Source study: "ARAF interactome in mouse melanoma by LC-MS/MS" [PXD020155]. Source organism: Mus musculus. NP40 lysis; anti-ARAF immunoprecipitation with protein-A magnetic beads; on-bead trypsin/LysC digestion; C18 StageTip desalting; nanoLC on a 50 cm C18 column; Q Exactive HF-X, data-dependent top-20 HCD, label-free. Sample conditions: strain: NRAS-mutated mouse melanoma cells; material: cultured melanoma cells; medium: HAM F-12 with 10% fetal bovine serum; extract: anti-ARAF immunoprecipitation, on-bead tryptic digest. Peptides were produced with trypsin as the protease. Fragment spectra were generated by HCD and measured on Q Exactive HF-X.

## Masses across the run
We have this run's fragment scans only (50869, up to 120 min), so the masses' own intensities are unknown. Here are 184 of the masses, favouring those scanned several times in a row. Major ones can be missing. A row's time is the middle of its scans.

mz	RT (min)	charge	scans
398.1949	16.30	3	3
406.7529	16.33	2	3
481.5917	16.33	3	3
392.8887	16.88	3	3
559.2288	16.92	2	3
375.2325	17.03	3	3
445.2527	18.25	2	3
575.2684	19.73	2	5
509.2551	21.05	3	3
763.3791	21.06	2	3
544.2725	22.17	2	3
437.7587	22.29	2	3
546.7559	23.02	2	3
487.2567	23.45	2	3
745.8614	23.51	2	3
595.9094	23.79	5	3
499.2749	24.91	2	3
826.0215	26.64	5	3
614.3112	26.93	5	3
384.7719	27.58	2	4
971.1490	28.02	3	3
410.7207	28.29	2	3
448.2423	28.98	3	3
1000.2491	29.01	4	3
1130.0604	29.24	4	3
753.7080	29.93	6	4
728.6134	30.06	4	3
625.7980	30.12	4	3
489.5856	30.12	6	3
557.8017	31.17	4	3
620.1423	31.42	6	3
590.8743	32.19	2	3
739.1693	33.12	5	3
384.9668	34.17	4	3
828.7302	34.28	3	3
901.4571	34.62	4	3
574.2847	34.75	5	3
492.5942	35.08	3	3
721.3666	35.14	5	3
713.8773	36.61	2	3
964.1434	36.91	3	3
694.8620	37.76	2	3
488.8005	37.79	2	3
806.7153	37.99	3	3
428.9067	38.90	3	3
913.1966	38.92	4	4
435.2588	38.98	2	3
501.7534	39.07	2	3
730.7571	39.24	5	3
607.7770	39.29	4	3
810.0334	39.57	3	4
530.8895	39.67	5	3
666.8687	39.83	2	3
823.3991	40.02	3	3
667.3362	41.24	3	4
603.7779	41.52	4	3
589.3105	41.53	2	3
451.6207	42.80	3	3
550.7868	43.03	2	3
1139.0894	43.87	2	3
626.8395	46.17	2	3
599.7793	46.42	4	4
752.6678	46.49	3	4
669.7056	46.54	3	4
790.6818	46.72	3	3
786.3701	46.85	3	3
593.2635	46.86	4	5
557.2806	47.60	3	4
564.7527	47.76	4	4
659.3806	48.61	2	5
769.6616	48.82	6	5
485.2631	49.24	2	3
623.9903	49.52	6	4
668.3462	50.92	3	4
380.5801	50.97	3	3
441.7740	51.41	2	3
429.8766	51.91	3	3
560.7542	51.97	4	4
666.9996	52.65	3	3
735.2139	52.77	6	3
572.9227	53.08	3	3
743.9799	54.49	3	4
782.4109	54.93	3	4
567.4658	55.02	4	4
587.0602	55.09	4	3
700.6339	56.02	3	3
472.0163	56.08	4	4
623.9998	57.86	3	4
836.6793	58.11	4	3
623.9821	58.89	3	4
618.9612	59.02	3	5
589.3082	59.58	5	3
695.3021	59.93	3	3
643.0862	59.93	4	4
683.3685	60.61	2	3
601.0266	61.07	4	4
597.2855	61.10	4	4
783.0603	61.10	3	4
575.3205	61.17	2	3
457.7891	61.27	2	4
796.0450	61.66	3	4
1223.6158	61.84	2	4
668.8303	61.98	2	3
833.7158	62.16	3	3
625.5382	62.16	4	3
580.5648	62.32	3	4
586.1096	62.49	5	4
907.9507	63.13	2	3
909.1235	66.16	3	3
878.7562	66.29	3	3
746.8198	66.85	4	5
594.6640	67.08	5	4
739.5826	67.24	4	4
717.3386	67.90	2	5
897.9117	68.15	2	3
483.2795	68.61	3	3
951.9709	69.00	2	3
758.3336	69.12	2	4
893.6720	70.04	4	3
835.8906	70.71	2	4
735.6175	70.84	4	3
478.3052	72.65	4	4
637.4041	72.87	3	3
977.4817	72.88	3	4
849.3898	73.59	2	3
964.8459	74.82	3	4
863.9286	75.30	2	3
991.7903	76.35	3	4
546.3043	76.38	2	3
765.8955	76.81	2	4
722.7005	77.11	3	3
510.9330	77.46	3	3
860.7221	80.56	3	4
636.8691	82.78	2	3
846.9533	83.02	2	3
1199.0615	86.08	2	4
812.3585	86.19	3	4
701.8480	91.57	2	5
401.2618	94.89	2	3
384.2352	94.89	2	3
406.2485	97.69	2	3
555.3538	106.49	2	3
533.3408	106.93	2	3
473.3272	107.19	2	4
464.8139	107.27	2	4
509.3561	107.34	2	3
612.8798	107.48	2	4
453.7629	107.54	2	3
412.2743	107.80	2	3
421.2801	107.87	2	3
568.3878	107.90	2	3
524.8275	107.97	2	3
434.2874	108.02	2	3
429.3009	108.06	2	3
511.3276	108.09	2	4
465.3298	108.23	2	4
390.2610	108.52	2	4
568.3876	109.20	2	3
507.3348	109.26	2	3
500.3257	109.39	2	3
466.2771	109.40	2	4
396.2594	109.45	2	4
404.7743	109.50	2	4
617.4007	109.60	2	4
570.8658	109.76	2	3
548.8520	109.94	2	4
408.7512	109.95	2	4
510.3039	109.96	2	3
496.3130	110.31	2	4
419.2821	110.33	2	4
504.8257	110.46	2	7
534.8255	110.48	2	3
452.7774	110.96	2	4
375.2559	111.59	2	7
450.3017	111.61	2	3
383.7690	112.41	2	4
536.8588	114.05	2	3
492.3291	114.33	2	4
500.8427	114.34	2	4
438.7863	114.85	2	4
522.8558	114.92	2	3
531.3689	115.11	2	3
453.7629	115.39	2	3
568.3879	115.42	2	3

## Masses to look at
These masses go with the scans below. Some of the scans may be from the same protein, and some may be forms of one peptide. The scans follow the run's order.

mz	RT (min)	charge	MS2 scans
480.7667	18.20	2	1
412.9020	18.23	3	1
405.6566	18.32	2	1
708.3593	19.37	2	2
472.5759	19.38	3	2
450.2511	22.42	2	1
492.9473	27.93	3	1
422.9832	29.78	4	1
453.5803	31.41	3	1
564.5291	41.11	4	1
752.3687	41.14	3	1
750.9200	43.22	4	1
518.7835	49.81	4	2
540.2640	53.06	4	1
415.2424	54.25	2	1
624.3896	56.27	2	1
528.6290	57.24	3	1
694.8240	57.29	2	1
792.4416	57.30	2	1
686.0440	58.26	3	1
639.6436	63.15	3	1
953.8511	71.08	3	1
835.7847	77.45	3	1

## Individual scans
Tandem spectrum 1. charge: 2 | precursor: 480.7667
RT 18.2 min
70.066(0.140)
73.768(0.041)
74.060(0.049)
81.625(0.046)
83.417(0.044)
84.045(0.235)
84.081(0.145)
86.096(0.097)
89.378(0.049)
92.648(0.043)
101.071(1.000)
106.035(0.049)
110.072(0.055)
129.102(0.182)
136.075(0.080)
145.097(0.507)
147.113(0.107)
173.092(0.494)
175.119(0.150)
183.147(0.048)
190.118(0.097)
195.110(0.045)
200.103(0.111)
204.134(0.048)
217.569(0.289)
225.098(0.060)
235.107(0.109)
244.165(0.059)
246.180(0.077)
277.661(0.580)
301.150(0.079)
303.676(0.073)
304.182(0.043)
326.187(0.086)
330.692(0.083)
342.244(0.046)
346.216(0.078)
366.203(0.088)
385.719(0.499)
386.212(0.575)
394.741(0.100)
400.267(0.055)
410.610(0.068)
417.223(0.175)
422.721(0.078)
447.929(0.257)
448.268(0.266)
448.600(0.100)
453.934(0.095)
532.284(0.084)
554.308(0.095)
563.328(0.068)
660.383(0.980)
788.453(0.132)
Match: TAQPYRPK (99%)
Protein: Transient receptor potential cation channel subfamily M member 7 (Trpm7, Q923J1)
Peak assignments:
147.113	y1
244.165	y2
400.267	y3
563.328	y4
660.383	y5
330.692	y5++
173.092	b2
301.150	b3
129.102	y1-H2O
386.212	y6-NH3++
74.060	a1
145.097	a2
417.223	internal PYR
70.066	imm P
84.045	imm Q-NH3
84.081	imm K-NH3
101.071	imm Q
136.075	imm Y

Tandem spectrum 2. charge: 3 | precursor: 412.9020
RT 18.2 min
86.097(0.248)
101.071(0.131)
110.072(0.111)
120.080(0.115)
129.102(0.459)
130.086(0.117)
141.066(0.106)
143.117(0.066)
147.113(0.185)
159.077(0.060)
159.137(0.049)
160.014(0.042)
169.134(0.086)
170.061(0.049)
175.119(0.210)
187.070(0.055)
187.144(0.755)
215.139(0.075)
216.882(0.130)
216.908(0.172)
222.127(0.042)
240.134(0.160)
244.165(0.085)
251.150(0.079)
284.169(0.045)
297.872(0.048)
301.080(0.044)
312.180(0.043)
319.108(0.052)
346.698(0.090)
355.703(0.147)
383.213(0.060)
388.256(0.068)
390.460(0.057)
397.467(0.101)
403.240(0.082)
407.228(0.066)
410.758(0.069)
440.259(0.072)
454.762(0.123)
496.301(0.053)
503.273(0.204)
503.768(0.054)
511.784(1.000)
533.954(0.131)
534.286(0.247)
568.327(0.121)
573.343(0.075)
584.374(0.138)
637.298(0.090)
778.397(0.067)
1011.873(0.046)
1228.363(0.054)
Match: TINQQRIHAR (99%)
Protein: Transient receptor potential cation channel subfamily M member 7 (Trpm7, Q923J1)
Peak assignments:
175.119	y1
383.213	y3
496.301	y4
454.762	y7++
511.784	y8++
568.327	y9++
215.139	b2
503.273	y8-NH3++
187.144	a2
407.228	precursor-NH3+++
251.150	internal IH
86.097	imm L/I
101.071	imm Q
110.072	imm H

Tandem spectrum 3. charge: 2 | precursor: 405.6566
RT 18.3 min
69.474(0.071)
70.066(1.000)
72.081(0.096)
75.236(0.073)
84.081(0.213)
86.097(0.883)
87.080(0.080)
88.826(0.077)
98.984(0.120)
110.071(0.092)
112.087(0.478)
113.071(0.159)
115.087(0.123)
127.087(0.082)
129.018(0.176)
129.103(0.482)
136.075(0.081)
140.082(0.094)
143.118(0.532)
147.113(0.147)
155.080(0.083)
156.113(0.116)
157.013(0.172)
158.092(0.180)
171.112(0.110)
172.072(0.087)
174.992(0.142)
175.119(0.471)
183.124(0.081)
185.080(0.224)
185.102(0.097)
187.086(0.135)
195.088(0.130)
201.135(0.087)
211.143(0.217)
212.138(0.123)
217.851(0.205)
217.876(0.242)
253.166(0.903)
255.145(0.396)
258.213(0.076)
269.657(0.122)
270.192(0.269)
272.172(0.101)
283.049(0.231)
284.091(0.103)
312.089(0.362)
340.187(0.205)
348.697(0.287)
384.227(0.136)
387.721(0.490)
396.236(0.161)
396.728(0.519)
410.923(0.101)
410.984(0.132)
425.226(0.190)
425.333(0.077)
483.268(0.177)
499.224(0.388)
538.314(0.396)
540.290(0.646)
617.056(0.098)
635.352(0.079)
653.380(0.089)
Match: none found

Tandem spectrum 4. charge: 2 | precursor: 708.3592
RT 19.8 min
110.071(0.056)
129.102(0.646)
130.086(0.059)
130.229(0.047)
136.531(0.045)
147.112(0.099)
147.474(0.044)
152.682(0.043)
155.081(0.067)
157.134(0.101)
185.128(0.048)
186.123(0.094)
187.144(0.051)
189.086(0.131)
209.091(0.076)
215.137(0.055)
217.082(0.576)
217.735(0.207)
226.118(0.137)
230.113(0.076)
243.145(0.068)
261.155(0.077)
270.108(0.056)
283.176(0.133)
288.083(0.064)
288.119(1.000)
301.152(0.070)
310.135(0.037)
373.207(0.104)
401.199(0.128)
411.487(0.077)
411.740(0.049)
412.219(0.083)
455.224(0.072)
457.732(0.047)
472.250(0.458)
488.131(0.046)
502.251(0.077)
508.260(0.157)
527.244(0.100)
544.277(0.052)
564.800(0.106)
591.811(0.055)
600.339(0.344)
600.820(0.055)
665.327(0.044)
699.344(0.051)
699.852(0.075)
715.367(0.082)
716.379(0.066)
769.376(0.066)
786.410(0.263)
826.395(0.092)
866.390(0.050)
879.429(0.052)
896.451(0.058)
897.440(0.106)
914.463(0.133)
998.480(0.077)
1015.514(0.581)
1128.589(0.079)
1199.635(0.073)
Match: SEAITQADKPNNK (99%)
Protein: Inhibitor of growth protein 1 (Ing1, Q9QXV3)
Peak assignments:
147.112	y1
261.155	y2
472.250	y4
600.339	y5
715.367	y6
786.410	y7
914.463	y8
457.732	y8++
1015.514	y9
508.260	y9++
1128.589	y10
564.800	y10++
1199.635	y11
217.082	b2
288.119	b3
401.199	b4
502.251	b5
129.102	y1-H2O
130.086	y1-NH3
243.145	y2-H2O
455.224	y4-NH3
769.376	y7-NH3
896.451	y8-H2O
897.440	y8-NH3
998.480	y9-NH3
591.811	y11-NH3++
270.108	b3-H2O
189.086	a2
373.207	a4
699.344	precursor-H2O++
699.852	precursor-NH3++
157.134	internal AI-CO
185.128	internal AI
187.144	internal IT-CO
215.137	internal IT
230.113	internal TQ
301.152	internal TQA
412.219	internal ADKP

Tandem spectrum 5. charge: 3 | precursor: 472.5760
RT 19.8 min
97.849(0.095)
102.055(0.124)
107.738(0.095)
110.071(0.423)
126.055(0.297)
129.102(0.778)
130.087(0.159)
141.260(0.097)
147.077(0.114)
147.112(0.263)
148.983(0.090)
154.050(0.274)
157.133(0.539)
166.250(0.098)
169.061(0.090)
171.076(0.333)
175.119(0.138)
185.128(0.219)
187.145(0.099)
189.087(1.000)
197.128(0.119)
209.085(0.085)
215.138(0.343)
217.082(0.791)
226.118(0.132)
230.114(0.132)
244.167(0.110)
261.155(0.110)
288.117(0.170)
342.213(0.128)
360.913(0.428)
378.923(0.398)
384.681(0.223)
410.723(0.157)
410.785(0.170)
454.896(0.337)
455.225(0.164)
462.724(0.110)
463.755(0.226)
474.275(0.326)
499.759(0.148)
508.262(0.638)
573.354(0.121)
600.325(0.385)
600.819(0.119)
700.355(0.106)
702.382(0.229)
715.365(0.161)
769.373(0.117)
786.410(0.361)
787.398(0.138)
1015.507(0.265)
The same neutral mass as scan 4, in a different charge state and at about the same time. Recurring here: scan 4's b2, b3, y1, y2, y6, y7, y9 and y9++.
Match: SEAITQADKPNNK (99%)
Protein: Inhibitor of growth protein 1 (Ing1, Q9QXV3)
Peak assignments:
147.112	y1
261.155	y2
715.365	y6
786.410	y7
1015.507	y9
508.262	y9++
600.325	y11++
217.082	b2
288.117	b3
129.102	y1-H2O
130.087	y1-NH3
455.225	y4-NH3
769.373	y7-NH3
189.087	a2
102.055	imm E

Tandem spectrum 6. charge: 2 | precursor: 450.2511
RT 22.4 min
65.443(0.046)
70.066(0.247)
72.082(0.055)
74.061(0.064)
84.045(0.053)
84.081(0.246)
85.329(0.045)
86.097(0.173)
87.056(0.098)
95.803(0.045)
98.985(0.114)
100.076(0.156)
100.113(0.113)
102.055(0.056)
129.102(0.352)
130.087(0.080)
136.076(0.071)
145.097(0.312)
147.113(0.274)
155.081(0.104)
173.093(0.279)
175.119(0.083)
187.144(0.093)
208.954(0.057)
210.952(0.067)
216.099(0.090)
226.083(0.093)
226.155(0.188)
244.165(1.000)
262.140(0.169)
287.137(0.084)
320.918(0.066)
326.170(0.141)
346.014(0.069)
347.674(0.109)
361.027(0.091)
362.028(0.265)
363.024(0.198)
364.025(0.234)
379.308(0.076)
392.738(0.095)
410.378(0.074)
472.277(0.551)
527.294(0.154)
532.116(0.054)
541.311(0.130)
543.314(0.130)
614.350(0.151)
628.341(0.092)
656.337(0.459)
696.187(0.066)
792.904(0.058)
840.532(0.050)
Match: ERAGLEPK (98%)
Protein: Centrosomal protein of 290 kDa (Cep290, Q6A078)
Peak assignments:
147.113	y1
244.165	y2
543.314	y5
614.350	y6
527.294	b5
656.337	b6
129.102	y1-H2O
130.087	y1-NH3
226.155	y2-H2O
102.055	a1
628.341	a6
70.066	imm P
84.045	imm E-H2O
84.081	imm K-NH3
86.097	imm L/I

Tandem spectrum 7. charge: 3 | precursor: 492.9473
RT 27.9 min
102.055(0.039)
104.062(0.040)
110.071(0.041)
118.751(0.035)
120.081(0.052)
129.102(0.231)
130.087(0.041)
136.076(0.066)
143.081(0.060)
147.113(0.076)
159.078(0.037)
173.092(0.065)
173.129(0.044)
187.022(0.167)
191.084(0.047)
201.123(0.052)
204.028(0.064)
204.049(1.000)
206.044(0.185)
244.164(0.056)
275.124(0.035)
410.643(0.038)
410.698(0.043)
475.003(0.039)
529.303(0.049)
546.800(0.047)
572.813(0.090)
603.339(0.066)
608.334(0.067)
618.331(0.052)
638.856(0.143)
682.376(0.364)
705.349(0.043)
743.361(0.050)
Match: ISALEGYRGQRVK (90%)
Protein: Asparagine--tRNA ligase, cytoplasmic (Nars1, Q8BP47)
Peak assignments:
147.113	y1
546.800	y9++
603.339	y10++
638.856	y11++
682.376	y12++
201.123	b2
129.102	y1-H2O
130.087	y1-NH3
173.129	a2
244.164	a3
102.055	imm E
136.076	imm Y

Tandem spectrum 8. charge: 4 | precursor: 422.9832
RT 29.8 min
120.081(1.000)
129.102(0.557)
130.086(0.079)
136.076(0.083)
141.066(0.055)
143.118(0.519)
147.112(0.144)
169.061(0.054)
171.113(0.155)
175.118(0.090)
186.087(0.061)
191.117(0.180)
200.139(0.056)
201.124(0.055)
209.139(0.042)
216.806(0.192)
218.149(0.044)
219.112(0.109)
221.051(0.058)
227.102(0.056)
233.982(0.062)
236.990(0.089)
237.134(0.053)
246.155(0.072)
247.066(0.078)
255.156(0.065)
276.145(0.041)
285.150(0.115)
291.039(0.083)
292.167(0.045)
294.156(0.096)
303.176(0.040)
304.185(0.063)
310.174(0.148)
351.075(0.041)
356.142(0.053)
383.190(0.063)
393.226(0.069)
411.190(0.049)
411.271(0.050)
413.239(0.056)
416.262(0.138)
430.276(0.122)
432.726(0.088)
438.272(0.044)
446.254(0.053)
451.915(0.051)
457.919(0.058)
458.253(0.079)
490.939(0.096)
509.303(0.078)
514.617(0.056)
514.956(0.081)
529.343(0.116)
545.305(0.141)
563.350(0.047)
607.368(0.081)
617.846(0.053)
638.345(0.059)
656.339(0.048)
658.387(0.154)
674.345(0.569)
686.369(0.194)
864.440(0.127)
Match: FAVHRITPEEAKYK (99%)
Protein: Small ribosomal subunit protein eS4 (Rps4x, P62702)
Peak assignments:
147.112	y1
310.174	y2
438.272	y3
509.303	y4
255.156	y4++
638.345	y5
864.440	y7
432.726	y7++
617.846	y10++
686.369	y11++
457.919	y11+++
490.939	y12+++
514.617	y13+++
219.112	b2
413.239	b7++
129.102	y1-H2O
130.086	y1-NH3
292.167	y2-H2O
191.117	a2
356.142	internal PEE
120.081	imm F
136.076	imm Y
458.253	y11+++ isotope
514.956	y13+++ isotope

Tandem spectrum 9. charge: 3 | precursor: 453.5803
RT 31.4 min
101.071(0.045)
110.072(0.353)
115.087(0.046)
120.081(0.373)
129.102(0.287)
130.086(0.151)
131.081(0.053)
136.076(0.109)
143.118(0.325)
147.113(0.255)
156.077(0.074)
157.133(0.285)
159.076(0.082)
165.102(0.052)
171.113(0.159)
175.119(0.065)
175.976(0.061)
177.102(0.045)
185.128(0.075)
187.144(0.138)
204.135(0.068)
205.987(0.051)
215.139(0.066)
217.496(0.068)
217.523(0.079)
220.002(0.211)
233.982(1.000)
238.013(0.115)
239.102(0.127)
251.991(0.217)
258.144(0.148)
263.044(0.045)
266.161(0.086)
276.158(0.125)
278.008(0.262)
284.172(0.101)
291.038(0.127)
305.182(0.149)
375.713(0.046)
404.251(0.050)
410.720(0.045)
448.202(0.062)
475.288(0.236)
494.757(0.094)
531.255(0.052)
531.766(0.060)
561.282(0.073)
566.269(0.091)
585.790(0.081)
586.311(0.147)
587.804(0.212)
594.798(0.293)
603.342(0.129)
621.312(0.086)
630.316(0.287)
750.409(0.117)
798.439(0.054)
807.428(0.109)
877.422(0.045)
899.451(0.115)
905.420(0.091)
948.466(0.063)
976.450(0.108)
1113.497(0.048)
Match: ALIRSQELGDEK (99%)
Protein: Inhibitor of growth protein 1 (Ing1, Q9QXV3)
Peak assignments:
147.113	y1
276.158	y2
448.202	y4
561.282	y5
905.420	y8
531.255	y9++
587.804	y10++
185.128	b2
798.439	b7
129.102	y1-H2O
130.086	y1-NH3
258.144	y2-H2O
157.133	a2
101.071	imm Q

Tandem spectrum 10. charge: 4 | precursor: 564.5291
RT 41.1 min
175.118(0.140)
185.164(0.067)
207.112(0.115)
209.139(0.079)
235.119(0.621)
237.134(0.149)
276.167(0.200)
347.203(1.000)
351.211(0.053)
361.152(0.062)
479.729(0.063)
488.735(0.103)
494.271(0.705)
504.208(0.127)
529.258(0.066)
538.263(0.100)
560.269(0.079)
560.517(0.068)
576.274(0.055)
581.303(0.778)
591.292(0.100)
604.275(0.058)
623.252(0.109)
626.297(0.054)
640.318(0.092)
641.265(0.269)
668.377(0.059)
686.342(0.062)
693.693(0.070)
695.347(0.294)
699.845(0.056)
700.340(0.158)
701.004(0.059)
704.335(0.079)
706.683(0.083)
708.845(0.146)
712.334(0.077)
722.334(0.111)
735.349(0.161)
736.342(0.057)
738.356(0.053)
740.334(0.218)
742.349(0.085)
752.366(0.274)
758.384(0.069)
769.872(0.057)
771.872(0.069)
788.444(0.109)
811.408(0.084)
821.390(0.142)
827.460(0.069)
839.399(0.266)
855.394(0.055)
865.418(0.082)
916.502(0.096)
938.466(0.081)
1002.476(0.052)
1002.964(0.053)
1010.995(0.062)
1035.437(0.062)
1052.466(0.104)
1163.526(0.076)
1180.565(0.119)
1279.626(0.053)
Match: HPGSFDVVHVKDANGNSFATR (99%)
Protein: Small ribosomal subunit protein eS4 (Rps4x, P62702)
Peak assignments:
175.118	y1
276.167	y2
347.203	y3
494.271	y4
581.303	y5
695.347	y6
752.366	y7
1052.466	y10
1180.565	y11
1279.626	y12
640.318	y12++
708.845	y13++
758.384	y14++
865.418	y16++
1010.995	y19++
706.683	y20+++
235.119	b2
641.265	b6
740.334	b7
839.399	b8
488.735	b9++
538.263	b10++
735.349	y7-NH3
1035.437	y10-NH3
1163.526	y11-NH3
699.845	y13-H2O++
700.340	y13-NH3++
1002.476	y19-NH3++
623.252	b6-H2O
722.334	b7-H2O
821.390	b8-H2O
479.729	b9-H2O++
529.258	b10-H2O++
686.342	b13-H2O++
771.872	b15-H2O++
712.334	a7
811.408	a8
560.269	precursor-NH3++++
209.139	internal VH-CO
237.134	internal VH
504.208	internal PGSFD
560.517	precursor-NH3++++ isotope

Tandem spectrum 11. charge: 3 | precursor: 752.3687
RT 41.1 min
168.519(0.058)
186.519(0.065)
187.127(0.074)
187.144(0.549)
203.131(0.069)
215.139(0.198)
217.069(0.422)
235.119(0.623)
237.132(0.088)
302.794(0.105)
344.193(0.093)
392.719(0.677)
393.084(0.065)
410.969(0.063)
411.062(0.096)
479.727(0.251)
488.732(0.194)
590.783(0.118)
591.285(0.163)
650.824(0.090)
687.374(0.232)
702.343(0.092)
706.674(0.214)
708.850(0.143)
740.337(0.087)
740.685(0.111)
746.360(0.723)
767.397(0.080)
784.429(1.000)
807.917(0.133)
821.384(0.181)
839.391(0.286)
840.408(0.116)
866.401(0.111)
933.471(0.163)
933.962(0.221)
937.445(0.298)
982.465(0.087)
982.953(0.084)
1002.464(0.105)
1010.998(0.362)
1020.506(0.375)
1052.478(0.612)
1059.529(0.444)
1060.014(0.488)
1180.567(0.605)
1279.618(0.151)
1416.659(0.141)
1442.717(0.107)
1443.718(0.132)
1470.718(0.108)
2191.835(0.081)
Same neutral mass as scan 10, at another charge and at about the same time. The peaks in common include that scan's b7, b8, b9++, y10, y11, y12, y13++ and y19++.
Match: HPGSFDVVHVKDANGNSFATR (99%)
Protein: Small ribosomal subunit protein eS4 (Rps4x, P62702)
Peak assignments:
866.401	y8
937.445	y9
1052.478	y10
1180.567	y11
590.783	y11++
1279.618	y12
708.850	y13++
807.917	y15++
1010.998	y19++
1059.529	y20++
235.119	b2
740.337	b7
839.391	b8
488.732	b9++
1002.464	y19-NH3++
821.384	b8-H2O
479.727	b9-H2O++
650.824	b12-H2O++
746.360	precursor-H2O+++
237.132	internal VH
591.285	y11++ isotope

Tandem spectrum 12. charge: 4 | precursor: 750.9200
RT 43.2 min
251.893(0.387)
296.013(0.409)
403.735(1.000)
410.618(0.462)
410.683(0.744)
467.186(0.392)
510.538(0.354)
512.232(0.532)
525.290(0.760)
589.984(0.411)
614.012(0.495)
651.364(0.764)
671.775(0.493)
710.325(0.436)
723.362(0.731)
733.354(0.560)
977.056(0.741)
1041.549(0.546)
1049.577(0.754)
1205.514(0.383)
Match: RIVTHAQLLEQHRGQALPQDLLHQAK (60%)
Protein: Multifunctional protein CAD (Cad, B2RQC6), if the peptide is right
Peak assignments:
1049.577	y9
525.290	y9++
614.012	y16+++
1041.549	y18++
403.735	b7++
589.984	b15+++
651.364	b17+++

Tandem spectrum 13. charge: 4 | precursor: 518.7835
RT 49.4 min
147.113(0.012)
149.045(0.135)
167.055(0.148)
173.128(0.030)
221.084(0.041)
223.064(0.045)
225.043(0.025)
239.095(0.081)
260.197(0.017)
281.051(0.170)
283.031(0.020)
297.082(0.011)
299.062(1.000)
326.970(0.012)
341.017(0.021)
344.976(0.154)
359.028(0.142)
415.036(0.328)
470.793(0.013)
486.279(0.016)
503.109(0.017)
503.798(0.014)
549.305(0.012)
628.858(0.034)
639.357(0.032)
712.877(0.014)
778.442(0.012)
Match: GRLNRLPAAGVGDM(ox)VMATVK (90%)
Protein: Large ribosomal subunit protein uL14 (Rpl23, P62830)
Peak assignments:
147.113	y1
549.305	y5
503.798	b10++
639.357	b13++
712.877	b14++

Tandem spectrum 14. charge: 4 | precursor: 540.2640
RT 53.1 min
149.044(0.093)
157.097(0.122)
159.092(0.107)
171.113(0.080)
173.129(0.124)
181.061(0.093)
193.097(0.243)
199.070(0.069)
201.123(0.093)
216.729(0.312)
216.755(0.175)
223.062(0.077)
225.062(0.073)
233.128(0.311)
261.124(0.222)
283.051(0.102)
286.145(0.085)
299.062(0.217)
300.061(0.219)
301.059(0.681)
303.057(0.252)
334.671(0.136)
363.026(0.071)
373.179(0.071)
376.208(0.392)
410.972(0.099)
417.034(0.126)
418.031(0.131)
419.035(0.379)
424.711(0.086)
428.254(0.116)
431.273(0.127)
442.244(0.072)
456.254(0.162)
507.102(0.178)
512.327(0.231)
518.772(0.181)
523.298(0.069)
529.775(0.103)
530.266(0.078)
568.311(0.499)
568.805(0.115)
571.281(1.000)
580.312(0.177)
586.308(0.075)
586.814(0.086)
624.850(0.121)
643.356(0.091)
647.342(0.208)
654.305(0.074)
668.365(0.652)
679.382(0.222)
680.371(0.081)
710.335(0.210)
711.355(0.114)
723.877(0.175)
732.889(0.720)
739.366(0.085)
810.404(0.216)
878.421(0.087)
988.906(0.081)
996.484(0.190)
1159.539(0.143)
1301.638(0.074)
Match: REGIDPAPYYWYTDQRK (99%)
Protein: Asparagine--tRNA ligase, cytoplasmic (Nars1, Q8BP47)
Peak assignments:
431.273	y3
647.342	y5
810.404	y6
996.484	y7
1159.539	y8
710.335	y10++
456.254	b4
571.281	b5
286.145	b5++
334.671	b6++
739.366	b7
159.092	imm W

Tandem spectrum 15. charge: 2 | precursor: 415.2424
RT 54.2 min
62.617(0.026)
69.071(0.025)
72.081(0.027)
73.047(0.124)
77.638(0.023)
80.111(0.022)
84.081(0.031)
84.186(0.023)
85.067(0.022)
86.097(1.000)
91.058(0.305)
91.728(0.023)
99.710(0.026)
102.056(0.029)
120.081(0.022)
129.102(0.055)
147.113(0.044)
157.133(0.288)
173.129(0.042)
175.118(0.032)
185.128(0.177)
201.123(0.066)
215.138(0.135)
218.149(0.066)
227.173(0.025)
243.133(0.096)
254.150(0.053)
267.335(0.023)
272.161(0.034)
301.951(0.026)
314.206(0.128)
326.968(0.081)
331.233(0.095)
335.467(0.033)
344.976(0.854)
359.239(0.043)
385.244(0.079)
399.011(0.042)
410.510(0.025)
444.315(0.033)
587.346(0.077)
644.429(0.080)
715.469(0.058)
Match: no confident match
Part of the spectrum fits: IASLLLAK/2 at m/z 414.78, with y1 147.113, b2 185.128, y2 218.149, b3 272.161, y3 331.233, b4 385.244, y4 444.315, y7 715.469

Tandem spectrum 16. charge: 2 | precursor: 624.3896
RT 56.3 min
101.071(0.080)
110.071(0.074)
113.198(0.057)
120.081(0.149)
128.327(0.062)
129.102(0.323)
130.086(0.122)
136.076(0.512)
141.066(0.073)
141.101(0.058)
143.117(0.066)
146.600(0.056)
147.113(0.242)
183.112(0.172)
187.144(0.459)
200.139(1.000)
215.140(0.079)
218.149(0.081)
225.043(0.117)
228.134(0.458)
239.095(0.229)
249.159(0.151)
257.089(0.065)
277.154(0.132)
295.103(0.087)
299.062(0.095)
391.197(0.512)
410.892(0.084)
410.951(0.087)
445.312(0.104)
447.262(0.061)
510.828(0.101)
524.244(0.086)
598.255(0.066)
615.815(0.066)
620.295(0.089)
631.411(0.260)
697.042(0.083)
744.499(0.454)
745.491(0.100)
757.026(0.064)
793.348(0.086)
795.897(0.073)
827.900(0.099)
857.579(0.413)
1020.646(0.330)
Match: NLYIISVKGIK (99%)
Protein: Large ribosomal subunit protein uL14 (Rpl23, P62830)
Peak assignments:
147.113	y1
445.312	y4
631.411	y6
744.499	y7
857.579	y8
1020.646	y9
510.828	y9++
228.134	b2
391.197	b3
129.102	y1-H2O
130.086	y1-NH3
200.139	a2
249.159	internal LY-CO
277.154	internal LY
136.076	imm Y

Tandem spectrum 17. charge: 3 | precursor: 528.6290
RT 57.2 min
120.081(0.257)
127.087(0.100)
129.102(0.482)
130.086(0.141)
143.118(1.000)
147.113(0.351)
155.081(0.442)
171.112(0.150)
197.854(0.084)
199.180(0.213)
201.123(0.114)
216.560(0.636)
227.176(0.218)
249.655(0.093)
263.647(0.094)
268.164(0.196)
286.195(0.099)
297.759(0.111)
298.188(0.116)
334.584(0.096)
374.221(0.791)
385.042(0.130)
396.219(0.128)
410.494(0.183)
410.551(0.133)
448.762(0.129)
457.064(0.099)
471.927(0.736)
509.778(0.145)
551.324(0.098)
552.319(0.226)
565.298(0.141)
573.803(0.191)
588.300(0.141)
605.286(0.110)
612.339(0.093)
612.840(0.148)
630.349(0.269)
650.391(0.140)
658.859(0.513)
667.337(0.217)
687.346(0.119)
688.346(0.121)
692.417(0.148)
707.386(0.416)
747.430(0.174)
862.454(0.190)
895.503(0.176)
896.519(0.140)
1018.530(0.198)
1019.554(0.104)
Match: GIPGLQGVDTRELTK (99%)
Protein: Multifunctional protein CAD (Cad, B2RQC6)
Peak assignments:
147.113	y1
747.430	y6
374.221	y6++
862.454	y7
509.778	y9++
573.803	y10++
630.349	y11++
658.859	y12++
707.386	y13++
471.927	y13+++
171.112	b2
268.164	b3
129.102	y1-H2O
130.086	y1-NH3
565.298	y10-NH3++
143.118	a2
127.087	internal PG-CO
155.081	internal PG

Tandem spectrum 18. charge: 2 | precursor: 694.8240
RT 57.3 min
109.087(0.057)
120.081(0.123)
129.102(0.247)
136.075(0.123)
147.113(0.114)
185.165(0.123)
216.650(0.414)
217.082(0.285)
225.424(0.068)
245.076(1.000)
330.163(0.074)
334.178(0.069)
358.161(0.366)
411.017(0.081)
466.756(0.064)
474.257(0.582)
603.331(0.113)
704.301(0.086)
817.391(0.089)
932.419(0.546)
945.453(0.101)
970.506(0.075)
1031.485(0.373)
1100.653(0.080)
Match: DEIVDIDDPETK (99%)
Protein: Transient receptor potential cation channel subfamily M member 7 (Trpm7, Q923J1)
Peak assignments:
147.113	y1
474.257	y4
704.301	y6
817.391	y7
932.419	y8
1031.485	y9
245.076	b2
358.161	b3
129.102	y1-H2O
217.082	a2
330.163	a3

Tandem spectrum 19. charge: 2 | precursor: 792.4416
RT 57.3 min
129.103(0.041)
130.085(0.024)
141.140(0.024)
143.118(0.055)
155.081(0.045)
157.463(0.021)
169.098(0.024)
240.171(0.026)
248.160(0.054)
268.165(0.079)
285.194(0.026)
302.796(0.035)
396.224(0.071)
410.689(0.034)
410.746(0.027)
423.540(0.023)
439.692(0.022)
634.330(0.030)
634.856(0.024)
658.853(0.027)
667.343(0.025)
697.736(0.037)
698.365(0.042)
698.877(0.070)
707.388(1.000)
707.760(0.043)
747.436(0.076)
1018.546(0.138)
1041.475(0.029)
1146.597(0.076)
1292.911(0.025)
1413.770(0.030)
Same neutral mass as scan 17, at another charge and at about the same time. The peaks in common include that scan's b3, y6, y12++ and y13++.
Match: GIPGLQGVDTRELTK (90%)
Protein: Multifunctional protein CAD (Cad, B2RQC6)
Peak assignments:
248.160	y2
747.436	y6
1018.546	y9
1146.597	y10
658.853	y12++
1413.770	y13
707.388	y13++
268.165	b3
129.103	y1-H2O
130.085	y1-NH3
698.877	y13-NH3++
143.118	a2
240.171	a3
155.081	internal PG
396.224	internal PGLQ

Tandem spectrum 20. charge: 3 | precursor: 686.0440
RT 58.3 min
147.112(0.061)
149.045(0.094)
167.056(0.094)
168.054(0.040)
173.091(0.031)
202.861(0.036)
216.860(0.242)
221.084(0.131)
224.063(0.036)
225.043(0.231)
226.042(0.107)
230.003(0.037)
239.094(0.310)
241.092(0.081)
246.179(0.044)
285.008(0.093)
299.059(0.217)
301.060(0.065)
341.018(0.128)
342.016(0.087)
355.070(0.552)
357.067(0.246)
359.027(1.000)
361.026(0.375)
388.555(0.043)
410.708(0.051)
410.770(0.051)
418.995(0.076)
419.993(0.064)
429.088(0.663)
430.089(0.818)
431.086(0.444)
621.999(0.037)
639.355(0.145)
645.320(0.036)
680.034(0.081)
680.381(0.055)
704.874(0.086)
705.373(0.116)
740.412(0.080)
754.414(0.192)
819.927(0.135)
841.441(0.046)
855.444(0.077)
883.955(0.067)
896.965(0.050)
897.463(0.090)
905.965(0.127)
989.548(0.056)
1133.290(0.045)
Against scan 13, this peptide measures about 15.99 Da lighter. Recurring here: that scan's b13++ and y1. Shifted by that mass, divided by the ion's charge: that scan's b14++ to 704.874.
Match: GRLNRLPAAGVGDMVMATVK (90%)
Protein: Large ribosomal subunit protein uL14 (Rpl23, P62830)
Peak assignments:
147.112	y1
246.179	y2
639.355	b13++
704.874	b14++
754.414	b15++
819.927	b16++
855.444	b17++
905.965	b18++
989.548	b10-NH3
896.965	b18-H2O++
897.463	b18-NH3++
680.034	precursor-H2O+++
705.373	b14++ isotope

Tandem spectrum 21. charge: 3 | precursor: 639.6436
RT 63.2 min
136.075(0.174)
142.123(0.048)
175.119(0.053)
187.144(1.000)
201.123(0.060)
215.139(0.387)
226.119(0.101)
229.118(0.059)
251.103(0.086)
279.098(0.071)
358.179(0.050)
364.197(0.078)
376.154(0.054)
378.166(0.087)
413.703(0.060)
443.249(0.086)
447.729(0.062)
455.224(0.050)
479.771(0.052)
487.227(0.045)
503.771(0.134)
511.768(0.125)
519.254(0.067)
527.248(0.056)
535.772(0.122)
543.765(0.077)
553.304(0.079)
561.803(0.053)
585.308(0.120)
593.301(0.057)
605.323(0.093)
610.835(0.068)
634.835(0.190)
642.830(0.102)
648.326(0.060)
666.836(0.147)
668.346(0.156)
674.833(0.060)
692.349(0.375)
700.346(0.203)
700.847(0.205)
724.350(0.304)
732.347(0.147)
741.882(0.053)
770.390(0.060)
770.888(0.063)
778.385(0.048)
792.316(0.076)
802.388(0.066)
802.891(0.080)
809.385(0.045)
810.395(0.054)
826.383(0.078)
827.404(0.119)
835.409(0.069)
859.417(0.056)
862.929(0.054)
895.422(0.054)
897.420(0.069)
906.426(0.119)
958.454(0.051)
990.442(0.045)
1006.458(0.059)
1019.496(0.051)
Match: none found

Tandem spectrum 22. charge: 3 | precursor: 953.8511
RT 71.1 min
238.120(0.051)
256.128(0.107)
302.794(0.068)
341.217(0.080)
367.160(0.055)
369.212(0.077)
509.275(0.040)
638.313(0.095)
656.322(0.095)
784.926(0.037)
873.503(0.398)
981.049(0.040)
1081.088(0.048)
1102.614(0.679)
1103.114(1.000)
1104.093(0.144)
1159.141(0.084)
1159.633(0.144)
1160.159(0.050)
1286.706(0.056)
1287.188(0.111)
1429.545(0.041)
Match: GTEPSALPFVDPNARPLAPEVSIKTPR (60%)
Protein: Multifunctional protein CAD (Cad, B2RQC6), if the peptide is right
Peak assignments:
873.503	y16++
1102.614	y20++
1159.141	y21++
1286.706	y24++
656.322	b7
367.160	b4-H2O
638.313	b7-H2O
256.128	internal PSA
369.212	internal PSAL
1103.114	y20++ isotope
1159.633	y21++ isotope

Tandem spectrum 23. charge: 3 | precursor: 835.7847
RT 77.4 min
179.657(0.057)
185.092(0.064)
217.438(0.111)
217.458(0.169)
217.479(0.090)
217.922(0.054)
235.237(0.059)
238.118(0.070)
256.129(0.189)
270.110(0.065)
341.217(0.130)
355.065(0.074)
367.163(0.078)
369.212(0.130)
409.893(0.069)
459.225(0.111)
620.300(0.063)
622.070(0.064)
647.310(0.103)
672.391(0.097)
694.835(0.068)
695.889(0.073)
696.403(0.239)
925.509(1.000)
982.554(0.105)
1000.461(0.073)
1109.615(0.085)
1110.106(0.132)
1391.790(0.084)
Match: GTEPSALPFVDPNARPLAPEVSIK (60%)
Protein: Multifunctional protein CAD (Cad, B2RQC6), if the peptide is right
Peak assignments:
672.391	y6
1391.790	y13
696.403	y13++
925.509	y17++
1109.615	y21++
270.110	b3-H2O
367.163	b4-H2O
185.092	internal PS
238.118	internal PSA-H2O
256.129	internal PSA
369.212	internal PSAL
459.225	internal PFVD

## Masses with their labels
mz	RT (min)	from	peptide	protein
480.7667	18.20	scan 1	TAQPYRPK	Trpm7
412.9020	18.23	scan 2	TINQQRIHAR	Trpm7
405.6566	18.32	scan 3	unknown	-
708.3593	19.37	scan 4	SEAITQADKPNNK	Ing1
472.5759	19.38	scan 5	SEAITQADKPNNK	Ing1
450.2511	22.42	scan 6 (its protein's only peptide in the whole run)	ERAGLEPK	Cep290 (rests on one peptide)
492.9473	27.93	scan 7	ISALEGYRGQRVK	Nars1
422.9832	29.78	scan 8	FAVHRITPEEAKYK	Rps4x
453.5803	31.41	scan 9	ALIRSQELGDEK	Ing1
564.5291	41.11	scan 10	HPGSFDVVHVKDANGNSFATR	Rps4x
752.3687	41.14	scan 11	HPGSFDVVHVKDANGNSFATR	Rps4x
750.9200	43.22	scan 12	RIVTHAQLLEQHRGQALPQDLLHQAK (uncertain)	Cad, if the peptide is right
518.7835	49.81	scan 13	GRLNRLPAAGVGDM(ox)VMATVK	Rpl23
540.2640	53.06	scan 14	REGIDPAPYYWYTDQRK	Nars1
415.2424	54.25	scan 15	unknown	-
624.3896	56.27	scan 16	NLYIISVKGIK	Rpl23
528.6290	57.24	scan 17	GIPGLQGVDTRELTK	Cad
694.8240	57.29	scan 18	DEIVDIDDPETK	Trpm7
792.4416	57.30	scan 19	GIPGLQGVDTRELTK	Cad
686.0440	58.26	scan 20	GRLNRLPAAGVGDMVMATVK	Rpl23
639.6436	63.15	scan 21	unknown	-
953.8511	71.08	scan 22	GTEPSALPFVDPNARPLAPEVSIKTPR (uncertain)	Cad, if the peptide is right
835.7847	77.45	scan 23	GTEPSALPFVDPNARPLAPEVSIK (uncertain)	Cad, if the peptide is right

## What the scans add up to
- Scans 1, 2 and 18: 3 peptides of Transient receptor potential cation channel subfamily M member 7 (Trpm7, Q923J1). These scans cover residues 269-278, 583-590 and 605-616 of its 1863 residues.
- Scans 4, 5 and 9: 2 peptides of Inhibitor of growth protein 1 (Ing1, Q9QXV3). These scans cover residues 77-88 and 136-148 of its 279 residues.
- Scans 7 and 14: 2 peptides of Asparagine--tRNA ligase, cytoplasmic (Nars1, Q8BP47). These scans cover residues 128-140 and 502-518 of its 559 residues.
- Scans 8, 10 and 11: 2 peptides of Small ribosomal subunit protein eS4 (Rps4x, P62702). These scans cover residues 109-122 and 201-221 of its 263 residues.
- Scans 13, 16 and 20: 2 peptides of Large ribosomal subunit protein uL14 (Rpl23, P62830). These scans cover residues 36-66 of its 140 residues.